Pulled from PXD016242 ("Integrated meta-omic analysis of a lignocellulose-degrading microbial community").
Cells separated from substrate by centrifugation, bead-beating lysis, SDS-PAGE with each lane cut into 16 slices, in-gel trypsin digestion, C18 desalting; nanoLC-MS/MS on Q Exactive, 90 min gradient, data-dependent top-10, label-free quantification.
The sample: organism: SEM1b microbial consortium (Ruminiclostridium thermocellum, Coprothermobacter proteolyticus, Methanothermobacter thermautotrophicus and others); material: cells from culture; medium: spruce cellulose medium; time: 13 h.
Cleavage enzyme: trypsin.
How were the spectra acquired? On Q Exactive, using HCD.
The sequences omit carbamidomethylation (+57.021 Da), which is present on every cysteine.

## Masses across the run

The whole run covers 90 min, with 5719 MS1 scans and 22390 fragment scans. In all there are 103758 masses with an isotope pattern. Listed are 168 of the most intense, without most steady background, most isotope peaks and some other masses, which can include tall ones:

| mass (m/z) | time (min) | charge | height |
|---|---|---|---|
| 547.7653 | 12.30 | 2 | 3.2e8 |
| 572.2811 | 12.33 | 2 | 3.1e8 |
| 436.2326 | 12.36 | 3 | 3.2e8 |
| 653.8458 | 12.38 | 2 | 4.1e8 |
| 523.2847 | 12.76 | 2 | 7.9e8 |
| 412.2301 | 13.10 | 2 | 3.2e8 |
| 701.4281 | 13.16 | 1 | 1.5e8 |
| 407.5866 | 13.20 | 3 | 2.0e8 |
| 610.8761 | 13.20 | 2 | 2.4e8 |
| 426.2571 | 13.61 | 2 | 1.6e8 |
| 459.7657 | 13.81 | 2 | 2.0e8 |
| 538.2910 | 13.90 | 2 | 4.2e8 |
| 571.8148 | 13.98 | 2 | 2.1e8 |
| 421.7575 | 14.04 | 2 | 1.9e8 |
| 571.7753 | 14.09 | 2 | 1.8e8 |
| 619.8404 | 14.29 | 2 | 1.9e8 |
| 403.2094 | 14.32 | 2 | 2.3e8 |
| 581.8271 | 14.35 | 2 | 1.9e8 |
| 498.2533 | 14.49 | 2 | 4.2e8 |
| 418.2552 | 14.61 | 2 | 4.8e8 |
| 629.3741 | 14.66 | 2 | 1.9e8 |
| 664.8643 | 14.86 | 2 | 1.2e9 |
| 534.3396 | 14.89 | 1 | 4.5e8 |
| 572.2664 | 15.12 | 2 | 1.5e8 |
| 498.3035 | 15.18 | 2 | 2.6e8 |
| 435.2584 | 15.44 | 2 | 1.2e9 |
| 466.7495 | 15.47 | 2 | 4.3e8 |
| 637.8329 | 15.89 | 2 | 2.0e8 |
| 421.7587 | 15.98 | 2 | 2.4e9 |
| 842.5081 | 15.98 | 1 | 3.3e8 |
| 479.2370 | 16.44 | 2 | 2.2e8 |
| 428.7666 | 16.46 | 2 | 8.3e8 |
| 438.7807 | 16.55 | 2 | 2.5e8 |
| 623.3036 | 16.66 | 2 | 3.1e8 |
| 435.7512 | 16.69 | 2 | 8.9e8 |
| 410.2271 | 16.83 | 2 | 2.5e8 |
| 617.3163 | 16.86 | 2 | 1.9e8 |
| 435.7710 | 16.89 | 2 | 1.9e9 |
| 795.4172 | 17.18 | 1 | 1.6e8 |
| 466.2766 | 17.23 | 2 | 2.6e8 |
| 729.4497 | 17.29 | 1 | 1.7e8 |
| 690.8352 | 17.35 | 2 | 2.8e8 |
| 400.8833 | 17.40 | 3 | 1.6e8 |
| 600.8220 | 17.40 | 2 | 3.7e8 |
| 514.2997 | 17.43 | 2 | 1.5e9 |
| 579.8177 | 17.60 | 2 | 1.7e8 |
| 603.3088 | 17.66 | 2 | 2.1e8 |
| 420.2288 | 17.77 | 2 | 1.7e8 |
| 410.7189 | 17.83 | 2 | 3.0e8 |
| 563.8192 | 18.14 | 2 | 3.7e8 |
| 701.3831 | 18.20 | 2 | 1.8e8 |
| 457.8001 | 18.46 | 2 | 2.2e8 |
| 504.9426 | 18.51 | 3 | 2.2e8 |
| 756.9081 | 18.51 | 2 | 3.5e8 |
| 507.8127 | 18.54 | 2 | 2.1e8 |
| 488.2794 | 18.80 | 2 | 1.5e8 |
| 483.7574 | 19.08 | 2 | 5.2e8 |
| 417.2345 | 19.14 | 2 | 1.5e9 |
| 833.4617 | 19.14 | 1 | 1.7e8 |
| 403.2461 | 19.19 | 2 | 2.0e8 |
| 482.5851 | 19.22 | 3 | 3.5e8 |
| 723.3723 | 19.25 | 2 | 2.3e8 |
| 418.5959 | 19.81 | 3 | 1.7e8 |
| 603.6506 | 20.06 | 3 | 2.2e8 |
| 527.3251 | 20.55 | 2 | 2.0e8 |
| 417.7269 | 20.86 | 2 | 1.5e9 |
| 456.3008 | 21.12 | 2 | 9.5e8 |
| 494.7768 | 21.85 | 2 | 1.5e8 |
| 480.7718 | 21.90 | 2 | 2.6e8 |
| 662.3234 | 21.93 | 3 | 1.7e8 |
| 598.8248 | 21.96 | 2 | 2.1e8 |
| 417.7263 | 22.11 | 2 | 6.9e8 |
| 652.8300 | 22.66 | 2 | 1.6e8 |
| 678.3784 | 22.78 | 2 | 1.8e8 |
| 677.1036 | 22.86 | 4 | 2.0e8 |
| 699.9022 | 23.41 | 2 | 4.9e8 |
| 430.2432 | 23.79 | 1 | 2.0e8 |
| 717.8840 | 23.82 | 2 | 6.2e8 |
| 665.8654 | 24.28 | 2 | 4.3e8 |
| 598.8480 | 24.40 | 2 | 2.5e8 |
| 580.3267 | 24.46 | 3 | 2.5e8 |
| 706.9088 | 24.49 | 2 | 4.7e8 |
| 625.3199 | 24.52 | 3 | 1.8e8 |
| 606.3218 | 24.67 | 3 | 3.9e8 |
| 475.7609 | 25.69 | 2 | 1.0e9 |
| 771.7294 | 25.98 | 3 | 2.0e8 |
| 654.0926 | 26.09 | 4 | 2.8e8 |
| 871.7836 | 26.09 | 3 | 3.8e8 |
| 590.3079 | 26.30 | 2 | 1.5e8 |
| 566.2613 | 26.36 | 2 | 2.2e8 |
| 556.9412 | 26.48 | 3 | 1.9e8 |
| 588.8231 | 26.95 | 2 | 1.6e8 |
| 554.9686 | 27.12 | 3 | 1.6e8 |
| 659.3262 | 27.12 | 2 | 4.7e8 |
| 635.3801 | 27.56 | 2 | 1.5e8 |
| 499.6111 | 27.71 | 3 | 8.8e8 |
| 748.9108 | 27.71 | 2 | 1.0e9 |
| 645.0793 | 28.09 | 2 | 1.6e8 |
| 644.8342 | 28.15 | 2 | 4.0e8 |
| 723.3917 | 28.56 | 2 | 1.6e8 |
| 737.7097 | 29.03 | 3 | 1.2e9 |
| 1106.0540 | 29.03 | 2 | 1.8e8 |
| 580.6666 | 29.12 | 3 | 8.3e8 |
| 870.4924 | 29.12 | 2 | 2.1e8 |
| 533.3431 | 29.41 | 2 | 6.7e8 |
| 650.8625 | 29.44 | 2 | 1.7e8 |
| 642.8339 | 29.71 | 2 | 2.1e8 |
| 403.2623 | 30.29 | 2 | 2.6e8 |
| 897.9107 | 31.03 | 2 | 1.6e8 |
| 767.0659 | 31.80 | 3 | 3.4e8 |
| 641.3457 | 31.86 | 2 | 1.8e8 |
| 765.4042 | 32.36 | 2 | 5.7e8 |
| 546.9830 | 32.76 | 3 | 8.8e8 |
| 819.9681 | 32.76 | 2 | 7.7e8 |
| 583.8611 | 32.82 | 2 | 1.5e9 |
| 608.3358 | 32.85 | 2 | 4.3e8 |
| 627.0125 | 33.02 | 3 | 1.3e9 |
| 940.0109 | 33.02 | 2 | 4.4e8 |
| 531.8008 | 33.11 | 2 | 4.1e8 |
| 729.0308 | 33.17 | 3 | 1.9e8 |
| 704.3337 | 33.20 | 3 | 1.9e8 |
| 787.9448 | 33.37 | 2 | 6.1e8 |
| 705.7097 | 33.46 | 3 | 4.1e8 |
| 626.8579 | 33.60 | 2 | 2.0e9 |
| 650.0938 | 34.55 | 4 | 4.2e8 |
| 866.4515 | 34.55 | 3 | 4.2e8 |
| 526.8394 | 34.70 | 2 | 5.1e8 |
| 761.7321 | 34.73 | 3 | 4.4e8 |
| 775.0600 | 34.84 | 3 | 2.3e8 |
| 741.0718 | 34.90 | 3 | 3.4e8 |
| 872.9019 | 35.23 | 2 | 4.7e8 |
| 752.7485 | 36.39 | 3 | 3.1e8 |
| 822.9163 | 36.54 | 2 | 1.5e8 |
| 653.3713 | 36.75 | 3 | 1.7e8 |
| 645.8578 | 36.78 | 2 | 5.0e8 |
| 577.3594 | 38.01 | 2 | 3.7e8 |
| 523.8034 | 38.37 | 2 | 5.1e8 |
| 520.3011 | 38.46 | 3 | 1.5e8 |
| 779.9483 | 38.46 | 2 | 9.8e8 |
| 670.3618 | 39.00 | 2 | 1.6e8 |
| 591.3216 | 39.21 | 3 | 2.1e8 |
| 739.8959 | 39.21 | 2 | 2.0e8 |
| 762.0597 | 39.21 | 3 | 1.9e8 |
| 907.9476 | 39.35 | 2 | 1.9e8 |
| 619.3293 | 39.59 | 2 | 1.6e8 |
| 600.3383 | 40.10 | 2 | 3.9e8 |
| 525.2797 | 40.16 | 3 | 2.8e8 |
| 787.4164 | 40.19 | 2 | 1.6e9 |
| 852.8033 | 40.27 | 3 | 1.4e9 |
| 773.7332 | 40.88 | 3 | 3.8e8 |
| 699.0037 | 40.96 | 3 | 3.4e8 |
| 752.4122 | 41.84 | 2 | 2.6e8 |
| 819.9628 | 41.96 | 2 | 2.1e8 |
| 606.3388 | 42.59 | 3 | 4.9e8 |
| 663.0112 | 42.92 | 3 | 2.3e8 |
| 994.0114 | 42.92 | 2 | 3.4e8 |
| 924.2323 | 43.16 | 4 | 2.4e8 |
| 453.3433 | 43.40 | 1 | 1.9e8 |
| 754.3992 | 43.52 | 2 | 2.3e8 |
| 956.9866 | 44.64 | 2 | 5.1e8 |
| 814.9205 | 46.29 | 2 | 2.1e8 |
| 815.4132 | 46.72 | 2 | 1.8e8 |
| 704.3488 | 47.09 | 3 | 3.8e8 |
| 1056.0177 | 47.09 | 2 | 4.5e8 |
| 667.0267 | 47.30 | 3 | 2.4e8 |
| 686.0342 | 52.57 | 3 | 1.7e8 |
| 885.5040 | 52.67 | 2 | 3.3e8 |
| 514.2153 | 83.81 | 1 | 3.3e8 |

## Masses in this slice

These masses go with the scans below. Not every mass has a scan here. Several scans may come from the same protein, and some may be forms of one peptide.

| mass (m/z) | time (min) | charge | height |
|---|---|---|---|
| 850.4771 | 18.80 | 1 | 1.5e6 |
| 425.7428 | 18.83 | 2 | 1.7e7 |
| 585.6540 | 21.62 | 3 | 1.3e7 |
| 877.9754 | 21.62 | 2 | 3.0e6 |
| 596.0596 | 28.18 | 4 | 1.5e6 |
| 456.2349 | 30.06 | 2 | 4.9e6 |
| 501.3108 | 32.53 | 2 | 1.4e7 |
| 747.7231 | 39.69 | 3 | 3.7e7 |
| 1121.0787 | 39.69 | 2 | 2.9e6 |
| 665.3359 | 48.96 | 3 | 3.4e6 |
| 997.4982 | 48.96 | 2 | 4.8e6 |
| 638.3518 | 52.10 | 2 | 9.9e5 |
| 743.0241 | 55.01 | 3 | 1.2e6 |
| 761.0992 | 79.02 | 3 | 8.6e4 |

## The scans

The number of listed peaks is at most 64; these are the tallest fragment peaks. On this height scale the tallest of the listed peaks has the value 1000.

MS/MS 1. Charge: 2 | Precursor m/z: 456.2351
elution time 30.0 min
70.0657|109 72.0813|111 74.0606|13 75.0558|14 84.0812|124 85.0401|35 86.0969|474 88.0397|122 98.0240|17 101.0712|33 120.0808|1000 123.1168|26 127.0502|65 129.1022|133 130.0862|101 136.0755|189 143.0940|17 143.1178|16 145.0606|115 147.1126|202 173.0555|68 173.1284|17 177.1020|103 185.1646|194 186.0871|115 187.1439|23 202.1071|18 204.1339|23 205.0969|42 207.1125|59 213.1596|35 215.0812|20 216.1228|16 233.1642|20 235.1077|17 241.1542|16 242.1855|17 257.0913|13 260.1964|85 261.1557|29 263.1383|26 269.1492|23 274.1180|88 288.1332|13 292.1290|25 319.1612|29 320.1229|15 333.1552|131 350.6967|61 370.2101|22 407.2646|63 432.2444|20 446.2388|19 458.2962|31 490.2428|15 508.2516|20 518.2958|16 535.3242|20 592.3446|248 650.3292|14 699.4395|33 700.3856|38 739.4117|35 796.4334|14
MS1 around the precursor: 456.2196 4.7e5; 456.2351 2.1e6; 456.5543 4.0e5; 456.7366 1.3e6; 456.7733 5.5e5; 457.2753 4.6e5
Peak identities: y1 147.1126, y2 260.1964, y3 407.2646, y4 535.3242, y5 592.3446, y6 739.4117, y6 2+ 370.2101, y7 796.4334, b2 173.0555, b3 320.1229, y1-H2O 129.1022, y1-NH3 130.0862, y2-H2O 242.1855, y4-NH3 518.2958, a1 88.0397, a2 145.0606, a3 292.1290, int GF-CO 177.1020, int GQ 186.0871, int GF 205.0969, int FGQ 333.1552, int GQFL 446.2388, Imm-K-NH3 84.0812, Imm-L/I 86.0969, Imm-Q 101.0712, Imm-F 120.0808
Proposed peptides:
1. DGFGQFLK - 99%
Source protein: PfkB domain protein (Cthe_0389, A3DCE8, Acetivibrio thermocellus)

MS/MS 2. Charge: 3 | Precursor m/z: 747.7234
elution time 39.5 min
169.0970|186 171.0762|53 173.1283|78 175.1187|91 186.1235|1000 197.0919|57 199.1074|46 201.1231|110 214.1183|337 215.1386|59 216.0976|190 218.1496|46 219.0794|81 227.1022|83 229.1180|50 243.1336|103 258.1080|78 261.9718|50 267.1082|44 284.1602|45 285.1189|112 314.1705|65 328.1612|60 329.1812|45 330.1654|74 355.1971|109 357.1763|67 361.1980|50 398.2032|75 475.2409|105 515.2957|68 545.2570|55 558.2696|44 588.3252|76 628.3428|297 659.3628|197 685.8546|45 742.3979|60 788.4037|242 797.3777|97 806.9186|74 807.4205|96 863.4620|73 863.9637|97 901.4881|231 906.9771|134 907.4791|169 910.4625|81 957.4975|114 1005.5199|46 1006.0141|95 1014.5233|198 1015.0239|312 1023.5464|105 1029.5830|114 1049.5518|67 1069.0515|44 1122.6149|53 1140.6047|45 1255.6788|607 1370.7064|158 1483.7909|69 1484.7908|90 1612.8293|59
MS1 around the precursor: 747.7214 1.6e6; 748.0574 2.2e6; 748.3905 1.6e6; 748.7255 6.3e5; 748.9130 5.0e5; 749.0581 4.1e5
Peak identities: y1 175.1187, y2 361.1980, y3 475.2409, y4 588.3252, y5 659.3628, y6 788.4037, y7 901.4881, y8 1029.5830, y8 2+ 515.2957, y10 1255.6788, y10 2+ 628.3428, y11 1370.7064, y11 2+ 685.8546, y12 1483.7909, y12 2+ 742.3979, y13 1612.8293, y13 2+ 806.9186, y14 2+ 863.4620, y15 2+ 906.9771, y16 2+ 957.4975, y17 2+ 1014.5233, b2 214.1183, b3 328.1612, y9-H2O 1140.6047, y17-H2O 2+ 1005.5199, y17-NH3 2+ 1006.0141, b2-NH3 197.0919, a2 186.1235, int SL-CO 173.1283, int PE-CO 199.1074, int SL 201.1231, int LE-CO 215.1386, int NT 216.0976, int PE 227.1022, int LD 229.1180, int LE 243.1336, int LEA 314.1705, int SLE 330.1654, int PEK 355.1971, y13 2+ isotope 807.4205, y14 2+ isotope 863.9637, y15 2+ isotope 907.4791, y17 2+ isotope 1015.0239, y12 isotope 1484.7908
Proposed peptides:
1. NVNTSLELDPEKLEAINWR - 75%

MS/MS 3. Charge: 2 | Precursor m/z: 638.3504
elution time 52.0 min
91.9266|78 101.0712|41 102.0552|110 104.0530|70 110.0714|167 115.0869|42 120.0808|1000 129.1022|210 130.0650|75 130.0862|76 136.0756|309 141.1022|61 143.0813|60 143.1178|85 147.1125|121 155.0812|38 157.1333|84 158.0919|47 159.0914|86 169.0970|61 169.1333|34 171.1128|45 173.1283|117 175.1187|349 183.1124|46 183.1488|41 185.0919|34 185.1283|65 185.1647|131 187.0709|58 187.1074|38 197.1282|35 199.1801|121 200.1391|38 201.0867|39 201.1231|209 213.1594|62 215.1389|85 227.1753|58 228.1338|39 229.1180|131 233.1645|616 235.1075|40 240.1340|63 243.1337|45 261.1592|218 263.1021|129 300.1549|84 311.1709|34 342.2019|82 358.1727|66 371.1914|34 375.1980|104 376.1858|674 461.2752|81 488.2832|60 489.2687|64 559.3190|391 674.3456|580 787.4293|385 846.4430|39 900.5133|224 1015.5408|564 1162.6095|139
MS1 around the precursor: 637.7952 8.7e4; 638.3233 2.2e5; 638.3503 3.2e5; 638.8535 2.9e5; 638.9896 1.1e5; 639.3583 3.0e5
Peak identities: y1 175.1187, y3 375.1980, y4 488.2832, y5 559.3190, y6 674.3456, y7 787.4293, y8 900.5133, y9 1015.5408, y10 1162.6095, b2 261.1592, b3 376.1858, b4 489.2687, y1-NH3 158.0919, b3-H2O 358.1727, a2 233.1645, a4 461.2752, int AI-CO 157.1333, int AI 185.1283, int DA 187.0709, int LI-CO 199.1801, int AE 201.0867, int DL-CO 201.1231, int LI 227.1753, int DL 229.1180, int FD-CO 235.1075, int FD 263.1021, int IDA 300.1549, int DLI 342.2019, int DAIA 371.1914, Imm-E 102.0552, Imm-F 120.0808
Proposed peptides:
1. IFDLIDAIAER - 99%
Source protein: DNA polymerase III subunit delta (Cthe_1040, A3DE93, Acetivibrio thermocellus)

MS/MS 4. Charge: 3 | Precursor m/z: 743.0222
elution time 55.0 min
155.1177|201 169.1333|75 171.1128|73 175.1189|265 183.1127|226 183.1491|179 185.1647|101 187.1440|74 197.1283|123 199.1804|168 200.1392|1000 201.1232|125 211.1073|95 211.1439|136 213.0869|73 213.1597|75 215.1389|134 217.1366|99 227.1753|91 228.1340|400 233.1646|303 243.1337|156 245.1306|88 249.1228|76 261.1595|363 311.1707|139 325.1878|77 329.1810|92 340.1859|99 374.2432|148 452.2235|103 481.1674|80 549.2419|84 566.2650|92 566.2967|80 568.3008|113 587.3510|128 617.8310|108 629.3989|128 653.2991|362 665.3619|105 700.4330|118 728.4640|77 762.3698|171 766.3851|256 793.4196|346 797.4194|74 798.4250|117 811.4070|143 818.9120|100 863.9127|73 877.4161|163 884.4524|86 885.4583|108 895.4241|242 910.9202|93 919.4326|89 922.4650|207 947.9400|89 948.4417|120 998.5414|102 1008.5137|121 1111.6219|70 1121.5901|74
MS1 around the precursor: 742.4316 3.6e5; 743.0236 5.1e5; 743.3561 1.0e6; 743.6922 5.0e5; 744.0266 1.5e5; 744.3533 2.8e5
Peak identities: none
Proposed peptides: none found

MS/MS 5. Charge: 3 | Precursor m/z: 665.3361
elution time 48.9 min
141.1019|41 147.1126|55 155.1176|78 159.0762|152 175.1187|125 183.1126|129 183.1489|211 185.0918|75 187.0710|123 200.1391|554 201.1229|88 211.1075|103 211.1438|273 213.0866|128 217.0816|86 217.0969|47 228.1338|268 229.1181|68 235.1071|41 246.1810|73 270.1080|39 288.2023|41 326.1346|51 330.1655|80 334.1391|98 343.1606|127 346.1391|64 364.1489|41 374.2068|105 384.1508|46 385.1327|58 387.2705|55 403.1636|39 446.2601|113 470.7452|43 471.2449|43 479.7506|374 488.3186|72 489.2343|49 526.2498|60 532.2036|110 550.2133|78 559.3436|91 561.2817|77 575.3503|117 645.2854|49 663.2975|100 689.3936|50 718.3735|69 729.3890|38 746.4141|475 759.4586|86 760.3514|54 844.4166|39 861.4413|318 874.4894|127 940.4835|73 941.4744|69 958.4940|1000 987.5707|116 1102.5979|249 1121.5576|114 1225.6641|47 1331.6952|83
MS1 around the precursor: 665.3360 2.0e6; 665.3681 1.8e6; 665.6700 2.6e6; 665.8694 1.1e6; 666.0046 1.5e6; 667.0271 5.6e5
Peak identities: none
Proposed peptides: no peptide assigned

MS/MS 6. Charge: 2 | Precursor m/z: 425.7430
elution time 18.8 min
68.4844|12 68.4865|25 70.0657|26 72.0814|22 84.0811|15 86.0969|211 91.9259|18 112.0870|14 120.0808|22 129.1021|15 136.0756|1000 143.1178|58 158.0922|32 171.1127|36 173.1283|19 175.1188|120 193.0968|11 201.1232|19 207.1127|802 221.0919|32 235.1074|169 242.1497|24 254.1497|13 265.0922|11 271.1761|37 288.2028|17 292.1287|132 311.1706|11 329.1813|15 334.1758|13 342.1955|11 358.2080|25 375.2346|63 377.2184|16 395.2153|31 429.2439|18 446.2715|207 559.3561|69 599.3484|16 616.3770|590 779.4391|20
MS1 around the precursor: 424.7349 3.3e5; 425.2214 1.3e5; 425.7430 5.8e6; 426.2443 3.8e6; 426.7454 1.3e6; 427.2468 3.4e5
Peak identities: y1 175.1188, y2 288.2028, y3 375.2346, y4 446.2715, y5 559.3561, y6 616.3770, y7 779.4391, b2 235.1074, b3 292.1287, y1-NH3 158.0922, y2-NH3 271.1761, y3-NH3 358.2080, y4-NH3 429.2439, y6-NH3 599.3484, a2 207.1127, int GL-CO 143.1178, int GL 171.1127, int SL-CO 173.1283, int YG-CO 193.0968, int SL 201.1232, int YG 221.0919, int GLA 242.1497, int GLAS 329.1813, int YGL 334.1758, Imm-L/I 86.0969, Imm-R-NH3 112.0870, Imm-Y 136.0756
Proposed peptides:
1. AYGLASLR - 99%
Source protein: Histidinol-phosphate aminotransferase (hisC1, L7VH26, Thermoclostridium stercorarium)

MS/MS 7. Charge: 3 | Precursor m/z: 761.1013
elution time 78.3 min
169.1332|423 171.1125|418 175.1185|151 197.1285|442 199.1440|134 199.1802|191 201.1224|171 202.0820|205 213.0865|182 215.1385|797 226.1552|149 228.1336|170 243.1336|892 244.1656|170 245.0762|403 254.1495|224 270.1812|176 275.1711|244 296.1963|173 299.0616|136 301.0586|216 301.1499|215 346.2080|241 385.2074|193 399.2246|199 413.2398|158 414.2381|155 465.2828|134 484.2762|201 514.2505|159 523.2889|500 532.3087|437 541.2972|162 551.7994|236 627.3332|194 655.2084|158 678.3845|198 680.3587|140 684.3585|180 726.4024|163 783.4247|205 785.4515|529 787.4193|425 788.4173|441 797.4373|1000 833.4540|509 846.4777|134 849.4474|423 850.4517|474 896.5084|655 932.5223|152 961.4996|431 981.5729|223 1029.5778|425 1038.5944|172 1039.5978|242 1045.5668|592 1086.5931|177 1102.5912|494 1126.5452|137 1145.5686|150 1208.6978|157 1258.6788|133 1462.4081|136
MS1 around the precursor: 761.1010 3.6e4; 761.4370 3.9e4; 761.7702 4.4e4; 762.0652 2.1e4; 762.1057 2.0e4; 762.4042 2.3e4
Peak identities: none
Proposed peptides: unassigned

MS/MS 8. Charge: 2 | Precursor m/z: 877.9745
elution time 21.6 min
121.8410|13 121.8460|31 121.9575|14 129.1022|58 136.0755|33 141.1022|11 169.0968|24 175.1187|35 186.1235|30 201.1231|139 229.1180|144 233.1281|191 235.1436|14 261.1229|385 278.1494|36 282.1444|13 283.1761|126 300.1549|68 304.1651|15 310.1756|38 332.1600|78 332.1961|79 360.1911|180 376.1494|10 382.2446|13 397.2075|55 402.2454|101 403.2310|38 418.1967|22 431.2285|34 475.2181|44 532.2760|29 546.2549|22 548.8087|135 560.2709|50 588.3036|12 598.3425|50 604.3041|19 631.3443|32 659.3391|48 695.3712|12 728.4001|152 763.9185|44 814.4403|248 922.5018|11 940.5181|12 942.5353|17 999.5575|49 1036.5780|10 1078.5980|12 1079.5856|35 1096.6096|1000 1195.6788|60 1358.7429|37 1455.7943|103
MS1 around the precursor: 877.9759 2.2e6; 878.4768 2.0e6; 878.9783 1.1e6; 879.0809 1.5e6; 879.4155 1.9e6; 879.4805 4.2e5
Peak identities: y1 175.1187, y3 402.2454, y5 604.3041, y7 814.4403, y8 942.5353, y9 999.5575, y10 1096.6096, y10 2+ 548.8087, y11 1195.6788, y11 2+ 598.3425, y12 1358.7429, y13 1455.7943, y13 2+ 728.4001, y14 2+ 763.9185, b2 229.1180, b3 300.1549, b4 397.2075, b5 560.2709, b6 659.3391, y10-H2O 1078.5980, y10-NH3 1079.5856, b3-H2O 282.1444, a2 201.1231, a5 532.2760, a6 631.3443, int AP-CO 141.1022, int AP 169.0968, int GK 186.1235, int PY-CO 233.1281, int PY 261.1229, int PGK 283.1761, int APY 332.1600, int PYV 360.1911, int VPGK 382.2446, int APYV 431.2285, Imm-Y 136.0755
Proposed peptides:
1. DIAPYVPGKPISDVQR - 99%
Source protein: Histidinol-phosphate aminotransferase (hisC1, L7VH26, Thermoclostridium stercorarium)

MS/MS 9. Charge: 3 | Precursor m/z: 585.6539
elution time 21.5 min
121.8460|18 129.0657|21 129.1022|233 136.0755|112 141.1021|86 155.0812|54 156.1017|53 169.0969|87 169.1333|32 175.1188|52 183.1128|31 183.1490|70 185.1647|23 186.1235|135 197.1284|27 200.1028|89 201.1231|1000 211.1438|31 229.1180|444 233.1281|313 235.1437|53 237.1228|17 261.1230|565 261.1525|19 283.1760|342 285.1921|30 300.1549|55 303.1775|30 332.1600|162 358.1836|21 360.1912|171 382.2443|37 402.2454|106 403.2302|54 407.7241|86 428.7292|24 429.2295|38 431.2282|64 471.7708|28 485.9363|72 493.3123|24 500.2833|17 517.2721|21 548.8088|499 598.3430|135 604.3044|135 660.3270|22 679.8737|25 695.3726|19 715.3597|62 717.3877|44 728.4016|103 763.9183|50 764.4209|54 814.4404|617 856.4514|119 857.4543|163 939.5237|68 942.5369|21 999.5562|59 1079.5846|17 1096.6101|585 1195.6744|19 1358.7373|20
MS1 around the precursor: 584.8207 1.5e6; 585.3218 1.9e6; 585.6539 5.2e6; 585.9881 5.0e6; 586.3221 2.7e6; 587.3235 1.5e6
The same neutral mass as scan 8, in a different charge state and at about the same time. The peaks in common include that scan's y9, y10, y10 2+, y11, y11 2+, y12, y13 2+ and y14 2+.
Peak identities: y1 175.1188, y2 303.1775, y3 402.2454, y4 517.2721, y5 604.3044, y6 717.3877, y7 814.4404, y7 2+ 407.7241, y8 942.5369, y8 2+ 471.7708, y9 999.5562, y9 2+ 500.2833, y10 1096.6101, y10 2+ 548.8088, y11 1195.6744, y11 2+ 598.3430, y12 1358.7373, y12 2+ 679.8737, y13 2+ 728.4016, y13 3+ 485.9363, y14 2+ 763.9183, b2 229.1180, b3 300.1549, y10-NH3 1079.5846, a2 201.1231, int AP-CO 141.1021, int PG 155.0812, int AP 169.0969, int VP-CO 169.1333, int PI-CO 183.1490, int GK 186.1235, int VP 197.1284, int PI 211.1438, int PY-CO 233.1281, int PY 261.1230, int PGK 283.1760, int APY 332.1600, int PYV 360.1912, int VPGK 382.2443, int APYV 431.2282, int PGKPI 493.3123, Imm-Y 136.0755, y14 2+ isotope 764.4209
Proposed peptides:
1. DIAPYVPGKPISDVQR - 99%
Source protein: Histidinol-phosphate aminotransferase (hisC1, L7VH26, Thermoclostridium stercorarium)

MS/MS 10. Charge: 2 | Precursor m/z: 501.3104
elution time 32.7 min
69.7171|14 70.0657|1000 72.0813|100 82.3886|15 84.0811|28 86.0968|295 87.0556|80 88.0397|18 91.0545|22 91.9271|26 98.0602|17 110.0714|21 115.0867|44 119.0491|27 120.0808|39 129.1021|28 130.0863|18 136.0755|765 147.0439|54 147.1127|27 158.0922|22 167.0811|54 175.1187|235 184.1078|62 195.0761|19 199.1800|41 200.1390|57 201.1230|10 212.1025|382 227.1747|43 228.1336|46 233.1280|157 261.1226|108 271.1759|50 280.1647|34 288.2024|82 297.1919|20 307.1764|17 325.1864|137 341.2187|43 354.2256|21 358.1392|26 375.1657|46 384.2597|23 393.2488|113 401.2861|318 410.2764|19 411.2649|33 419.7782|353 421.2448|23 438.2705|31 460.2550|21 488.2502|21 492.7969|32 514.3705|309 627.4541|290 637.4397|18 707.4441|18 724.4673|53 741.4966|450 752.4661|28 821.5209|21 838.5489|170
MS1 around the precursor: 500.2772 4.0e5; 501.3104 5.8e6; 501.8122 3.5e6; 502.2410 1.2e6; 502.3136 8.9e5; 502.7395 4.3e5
Peak identities: y1 175.1187, y2 288.2024, y3 401.2861, y4 514.3705, y5 627.4541, y6 741.4966, y7 838.5489, y7 2+ 419.7782, b2 261.1226, b3 375.1657, b4 488.2502, y1-NH3 158.0922, y2-NH3 271.1759, y3-NH3 384.2597, y6-NH3 724.4673, y7-NH3 821.5209, y7-NH3 2+ 411.2649, b3-NH3 358.1392, a2 233.1280, a4 460.2550, p-NH3 2+ 492.7969, int PN-CO 184.1078, int LI-CO 199.1800, int NL-CO 200.1390, int PN 212.1025, int LI 227.1747, int NL 228.1336, int PNL 325.1864, int NLI 341.2187, int PNLI 438.2705, Imm-P 70.0657, Imm-L/I 86.0968, Imm-N 87.0556, Imm-Y 136.0755
Proposed peptides:
1. YPNLIILR - 99%
Source protein: Histidinol-phosphate aminotransferase (hisC1, L7VH26, Thermoclostridium stercorarium)

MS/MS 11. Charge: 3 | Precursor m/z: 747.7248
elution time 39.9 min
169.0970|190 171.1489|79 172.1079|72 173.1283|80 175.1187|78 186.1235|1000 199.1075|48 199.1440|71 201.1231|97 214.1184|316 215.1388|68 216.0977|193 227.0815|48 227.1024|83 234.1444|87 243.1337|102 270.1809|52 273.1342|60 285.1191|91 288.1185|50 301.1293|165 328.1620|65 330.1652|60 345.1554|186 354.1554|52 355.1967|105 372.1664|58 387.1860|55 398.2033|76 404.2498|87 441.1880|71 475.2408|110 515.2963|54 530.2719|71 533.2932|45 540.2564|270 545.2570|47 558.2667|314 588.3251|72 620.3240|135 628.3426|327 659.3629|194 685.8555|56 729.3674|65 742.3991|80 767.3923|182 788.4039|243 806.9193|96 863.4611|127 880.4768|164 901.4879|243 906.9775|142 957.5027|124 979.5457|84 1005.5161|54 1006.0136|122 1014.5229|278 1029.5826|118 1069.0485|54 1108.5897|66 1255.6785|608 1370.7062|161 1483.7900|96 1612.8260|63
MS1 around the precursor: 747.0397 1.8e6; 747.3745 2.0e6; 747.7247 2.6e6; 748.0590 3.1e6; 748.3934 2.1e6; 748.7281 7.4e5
Peak identities: y1 175.1187, y3 475.2408, y4 588.3251, y5 659.3629, y6 788.4039, y7 901.4879, y8 1029.5826, y8 2+ 515.2963, y10 1255.6785, y10 2+ 628.3426, y11 1370.7062, y11 2+ 685.8555, y12 1483.7900, y12 2+ 742.3991, y13 1612.8260, y13 2+ 806.9193, y14 2+ 863.4611, y15 2+ 906.9775, y16 2+ 957.5027, y17 2+ 1014.5229, b2 214.1184, b3 328.1620, y17-H2O 2+ 1005.5161, y17-NH3 2+ 1006.0136, a2 186.1235, int SL-CO 173.1283, int PE-CO 199.1075, int SL 201.1231, int LE-CO 215.1388, int NT 216.0977, int PE 227.1024, int LE 243.1337, int NW-CO 273.1342, int NW 301.1293, int SLE 330.1652, int PEK 355.1967
Proposed peptides:
1. NVNTSLELDPEKLEAINWR - 75%

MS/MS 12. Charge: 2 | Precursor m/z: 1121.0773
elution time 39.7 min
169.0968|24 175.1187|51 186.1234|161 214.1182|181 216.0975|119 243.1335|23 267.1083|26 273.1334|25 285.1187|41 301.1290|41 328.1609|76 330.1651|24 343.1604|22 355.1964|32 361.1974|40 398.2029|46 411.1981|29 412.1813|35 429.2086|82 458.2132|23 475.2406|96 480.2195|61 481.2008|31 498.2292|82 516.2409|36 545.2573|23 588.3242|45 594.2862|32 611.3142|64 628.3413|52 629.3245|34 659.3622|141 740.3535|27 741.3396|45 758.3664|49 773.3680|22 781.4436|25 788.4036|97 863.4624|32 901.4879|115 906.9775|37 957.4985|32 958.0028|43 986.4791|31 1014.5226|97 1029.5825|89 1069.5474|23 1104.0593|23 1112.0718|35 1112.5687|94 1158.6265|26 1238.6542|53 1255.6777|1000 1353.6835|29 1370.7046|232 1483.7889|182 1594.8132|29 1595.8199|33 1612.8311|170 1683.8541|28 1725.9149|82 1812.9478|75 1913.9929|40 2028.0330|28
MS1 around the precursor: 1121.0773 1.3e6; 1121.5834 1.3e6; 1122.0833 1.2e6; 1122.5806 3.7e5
Peak identities: y1 175.1187, y2 361.1974, y3 475.2406, y4 588.3242, y5 659.3622, y6 788.4036, y7 901.4879, y8 1029.5825, y9 1158.6265, y10 1255.6777, y10 2+ 628.3413, y11 1370.7046, y12 1483.7889, y13 1612.8311, y14 1725.9149, y14 2+ 863.4624, y15 1812.9478, y15 2+ 906.9775, y16 1913.9929, y16 2+ 957.4985, y17 2028.0330, y17 2+ 1014.5226, b2 214.1182, b3 328.1609, b4 429.2086, b5 516.2409, b6 629.3245, b7 758.3664, b9 986.4791, y3-NH3 458.2132, y10-NH3 1238.6542, y11-NH3 1353.6835, y13-H2O 1594.8132, b4-H2O 411.1981, b4-NH3 412.1813, b5-H2O 498.2292, b6-H2O 611.3142, b7-H2O 740.3535, b7-NH3 741.3396, a2 186.1234, p-H2O 2+ 1112.0718, p-NH3 2+ 1112.5687, int NT 216.0975, int LE 243.1335, int NW-CO 273.1334, int NW 301.1290, int SLE 330.1651, int PEK 355.1964, y16 2+ isotope 958.0028, y13-H2O isotope 1595.8199
Proposed peptides:
1. NVNTSLELDPEKLEAINWR - 75%

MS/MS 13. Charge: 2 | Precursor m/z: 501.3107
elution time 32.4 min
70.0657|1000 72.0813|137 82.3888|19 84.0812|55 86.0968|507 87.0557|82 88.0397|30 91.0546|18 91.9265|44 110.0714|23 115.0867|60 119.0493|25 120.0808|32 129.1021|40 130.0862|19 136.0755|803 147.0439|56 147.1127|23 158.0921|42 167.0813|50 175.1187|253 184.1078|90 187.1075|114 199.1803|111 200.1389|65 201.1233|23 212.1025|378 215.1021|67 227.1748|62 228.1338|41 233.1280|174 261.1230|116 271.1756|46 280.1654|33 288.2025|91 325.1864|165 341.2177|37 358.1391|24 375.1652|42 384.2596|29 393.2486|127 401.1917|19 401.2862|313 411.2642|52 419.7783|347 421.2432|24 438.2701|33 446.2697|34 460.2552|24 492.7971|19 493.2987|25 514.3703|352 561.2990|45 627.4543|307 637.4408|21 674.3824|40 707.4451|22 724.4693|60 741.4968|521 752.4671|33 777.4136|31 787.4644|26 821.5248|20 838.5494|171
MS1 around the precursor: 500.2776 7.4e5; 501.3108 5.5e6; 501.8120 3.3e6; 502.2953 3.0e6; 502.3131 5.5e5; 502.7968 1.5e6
Same precursor as scan 10 and at about the same time. Recurring here: scan 10's y1, y2, y3, y4, y5, y6, y7 and y7 2+.
Peak identities: y1 175.1187, y2 288.2025, y3 401.2862, y4 514.3703, y5 627.4543, y6 741.4968, y7 838.5494, y7 2+ 419.7783, b2 261.1230, b3 375.1652, y1-NH3 158.0921, y2-NH3 271.1756, y3-NH3 384.2596, y6-NH3 724.4693, y7-NH3 821.5248, y7-NH3 2+ 411.2642, b3-NH3 358.1391, a2 233.1280, p-NH3 2+ 492.7971, int PN-CO 184.1078, int LI-CO 199.1803, int NL-CO 200.1389, int PN 212.1025, int LI 227.1748, int NL 228.1338, int PNL 325.1864, int NLI 341.2177, int PNLI 438.2701, Imm-P 70.0657, Imm-L/I 86.0968, Imm-N 87.0557, Imm-Y 136.0755
Proposed peptides:
1. YPNLIILR - 99%
Source protein: Histidinol-phosphate aminotransferase (hisC1, L7VH26, Thermoclostridium stercorarium)

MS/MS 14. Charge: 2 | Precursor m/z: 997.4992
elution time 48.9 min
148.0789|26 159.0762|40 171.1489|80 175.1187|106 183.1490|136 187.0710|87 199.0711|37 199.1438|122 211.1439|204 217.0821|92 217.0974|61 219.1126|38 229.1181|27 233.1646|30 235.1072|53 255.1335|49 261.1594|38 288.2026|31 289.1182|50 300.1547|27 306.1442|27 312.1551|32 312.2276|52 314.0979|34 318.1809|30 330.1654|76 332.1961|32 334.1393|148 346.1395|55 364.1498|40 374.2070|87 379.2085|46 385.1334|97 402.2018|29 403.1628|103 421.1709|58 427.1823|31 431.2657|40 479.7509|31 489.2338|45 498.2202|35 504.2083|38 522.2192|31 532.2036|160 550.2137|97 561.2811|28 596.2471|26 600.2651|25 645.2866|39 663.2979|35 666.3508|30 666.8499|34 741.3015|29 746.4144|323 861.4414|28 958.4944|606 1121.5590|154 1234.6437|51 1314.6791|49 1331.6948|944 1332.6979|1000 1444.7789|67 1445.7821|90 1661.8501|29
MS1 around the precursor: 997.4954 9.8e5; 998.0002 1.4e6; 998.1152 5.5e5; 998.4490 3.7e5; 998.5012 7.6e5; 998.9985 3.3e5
Peak identities: none
Proposed peptides: no peptide assigned

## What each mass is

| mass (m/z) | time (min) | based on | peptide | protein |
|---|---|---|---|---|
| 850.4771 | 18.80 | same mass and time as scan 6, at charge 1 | AYGLASLR | hisC1 |
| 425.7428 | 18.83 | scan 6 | AYGLASLR | hisC1 |
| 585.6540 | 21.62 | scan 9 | DIAPYVPGKPISDVQR | hisC1 |
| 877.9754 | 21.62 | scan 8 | DIAPYVPGKPISDVQR | hisC1 |
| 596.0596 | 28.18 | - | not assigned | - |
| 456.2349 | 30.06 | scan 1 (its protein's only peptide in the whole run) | DGFGQFLK | PfkB domain protein (A3DCE8) (rests on one peptide) |
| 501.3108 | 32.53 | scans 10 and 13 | YPNLIILR | hisC1 |
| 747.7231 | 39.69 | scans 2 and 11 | NVNTSLELDPEKLEAINWR (uncertain) | - |
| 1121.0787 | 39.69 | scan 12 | NVNTSLELDPEKLEAINWR (uncertain) | - |
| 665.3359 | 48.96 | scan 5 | not assigned | - |
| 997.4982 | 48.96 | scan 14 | not assigned | - |
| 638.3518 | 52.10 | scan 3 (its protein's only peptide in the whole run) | IFDLIDAIAER | DNA polymerase III subunit delta (A3DE93) (rests on one peptide) |
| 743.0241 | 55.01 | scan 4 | not assigned | - |
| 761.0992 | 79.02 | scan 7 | not assigned | - |

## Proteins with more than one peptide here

- Scans 6, 8, 9, 10 and 13: 3 peptides of Histidinol-phosphate aminotransferase (hisC1, L7VH26, Thermoclostridium stercorarium). These scans cover residues 11-26, 213-220 and 225-232 of its 357 residues.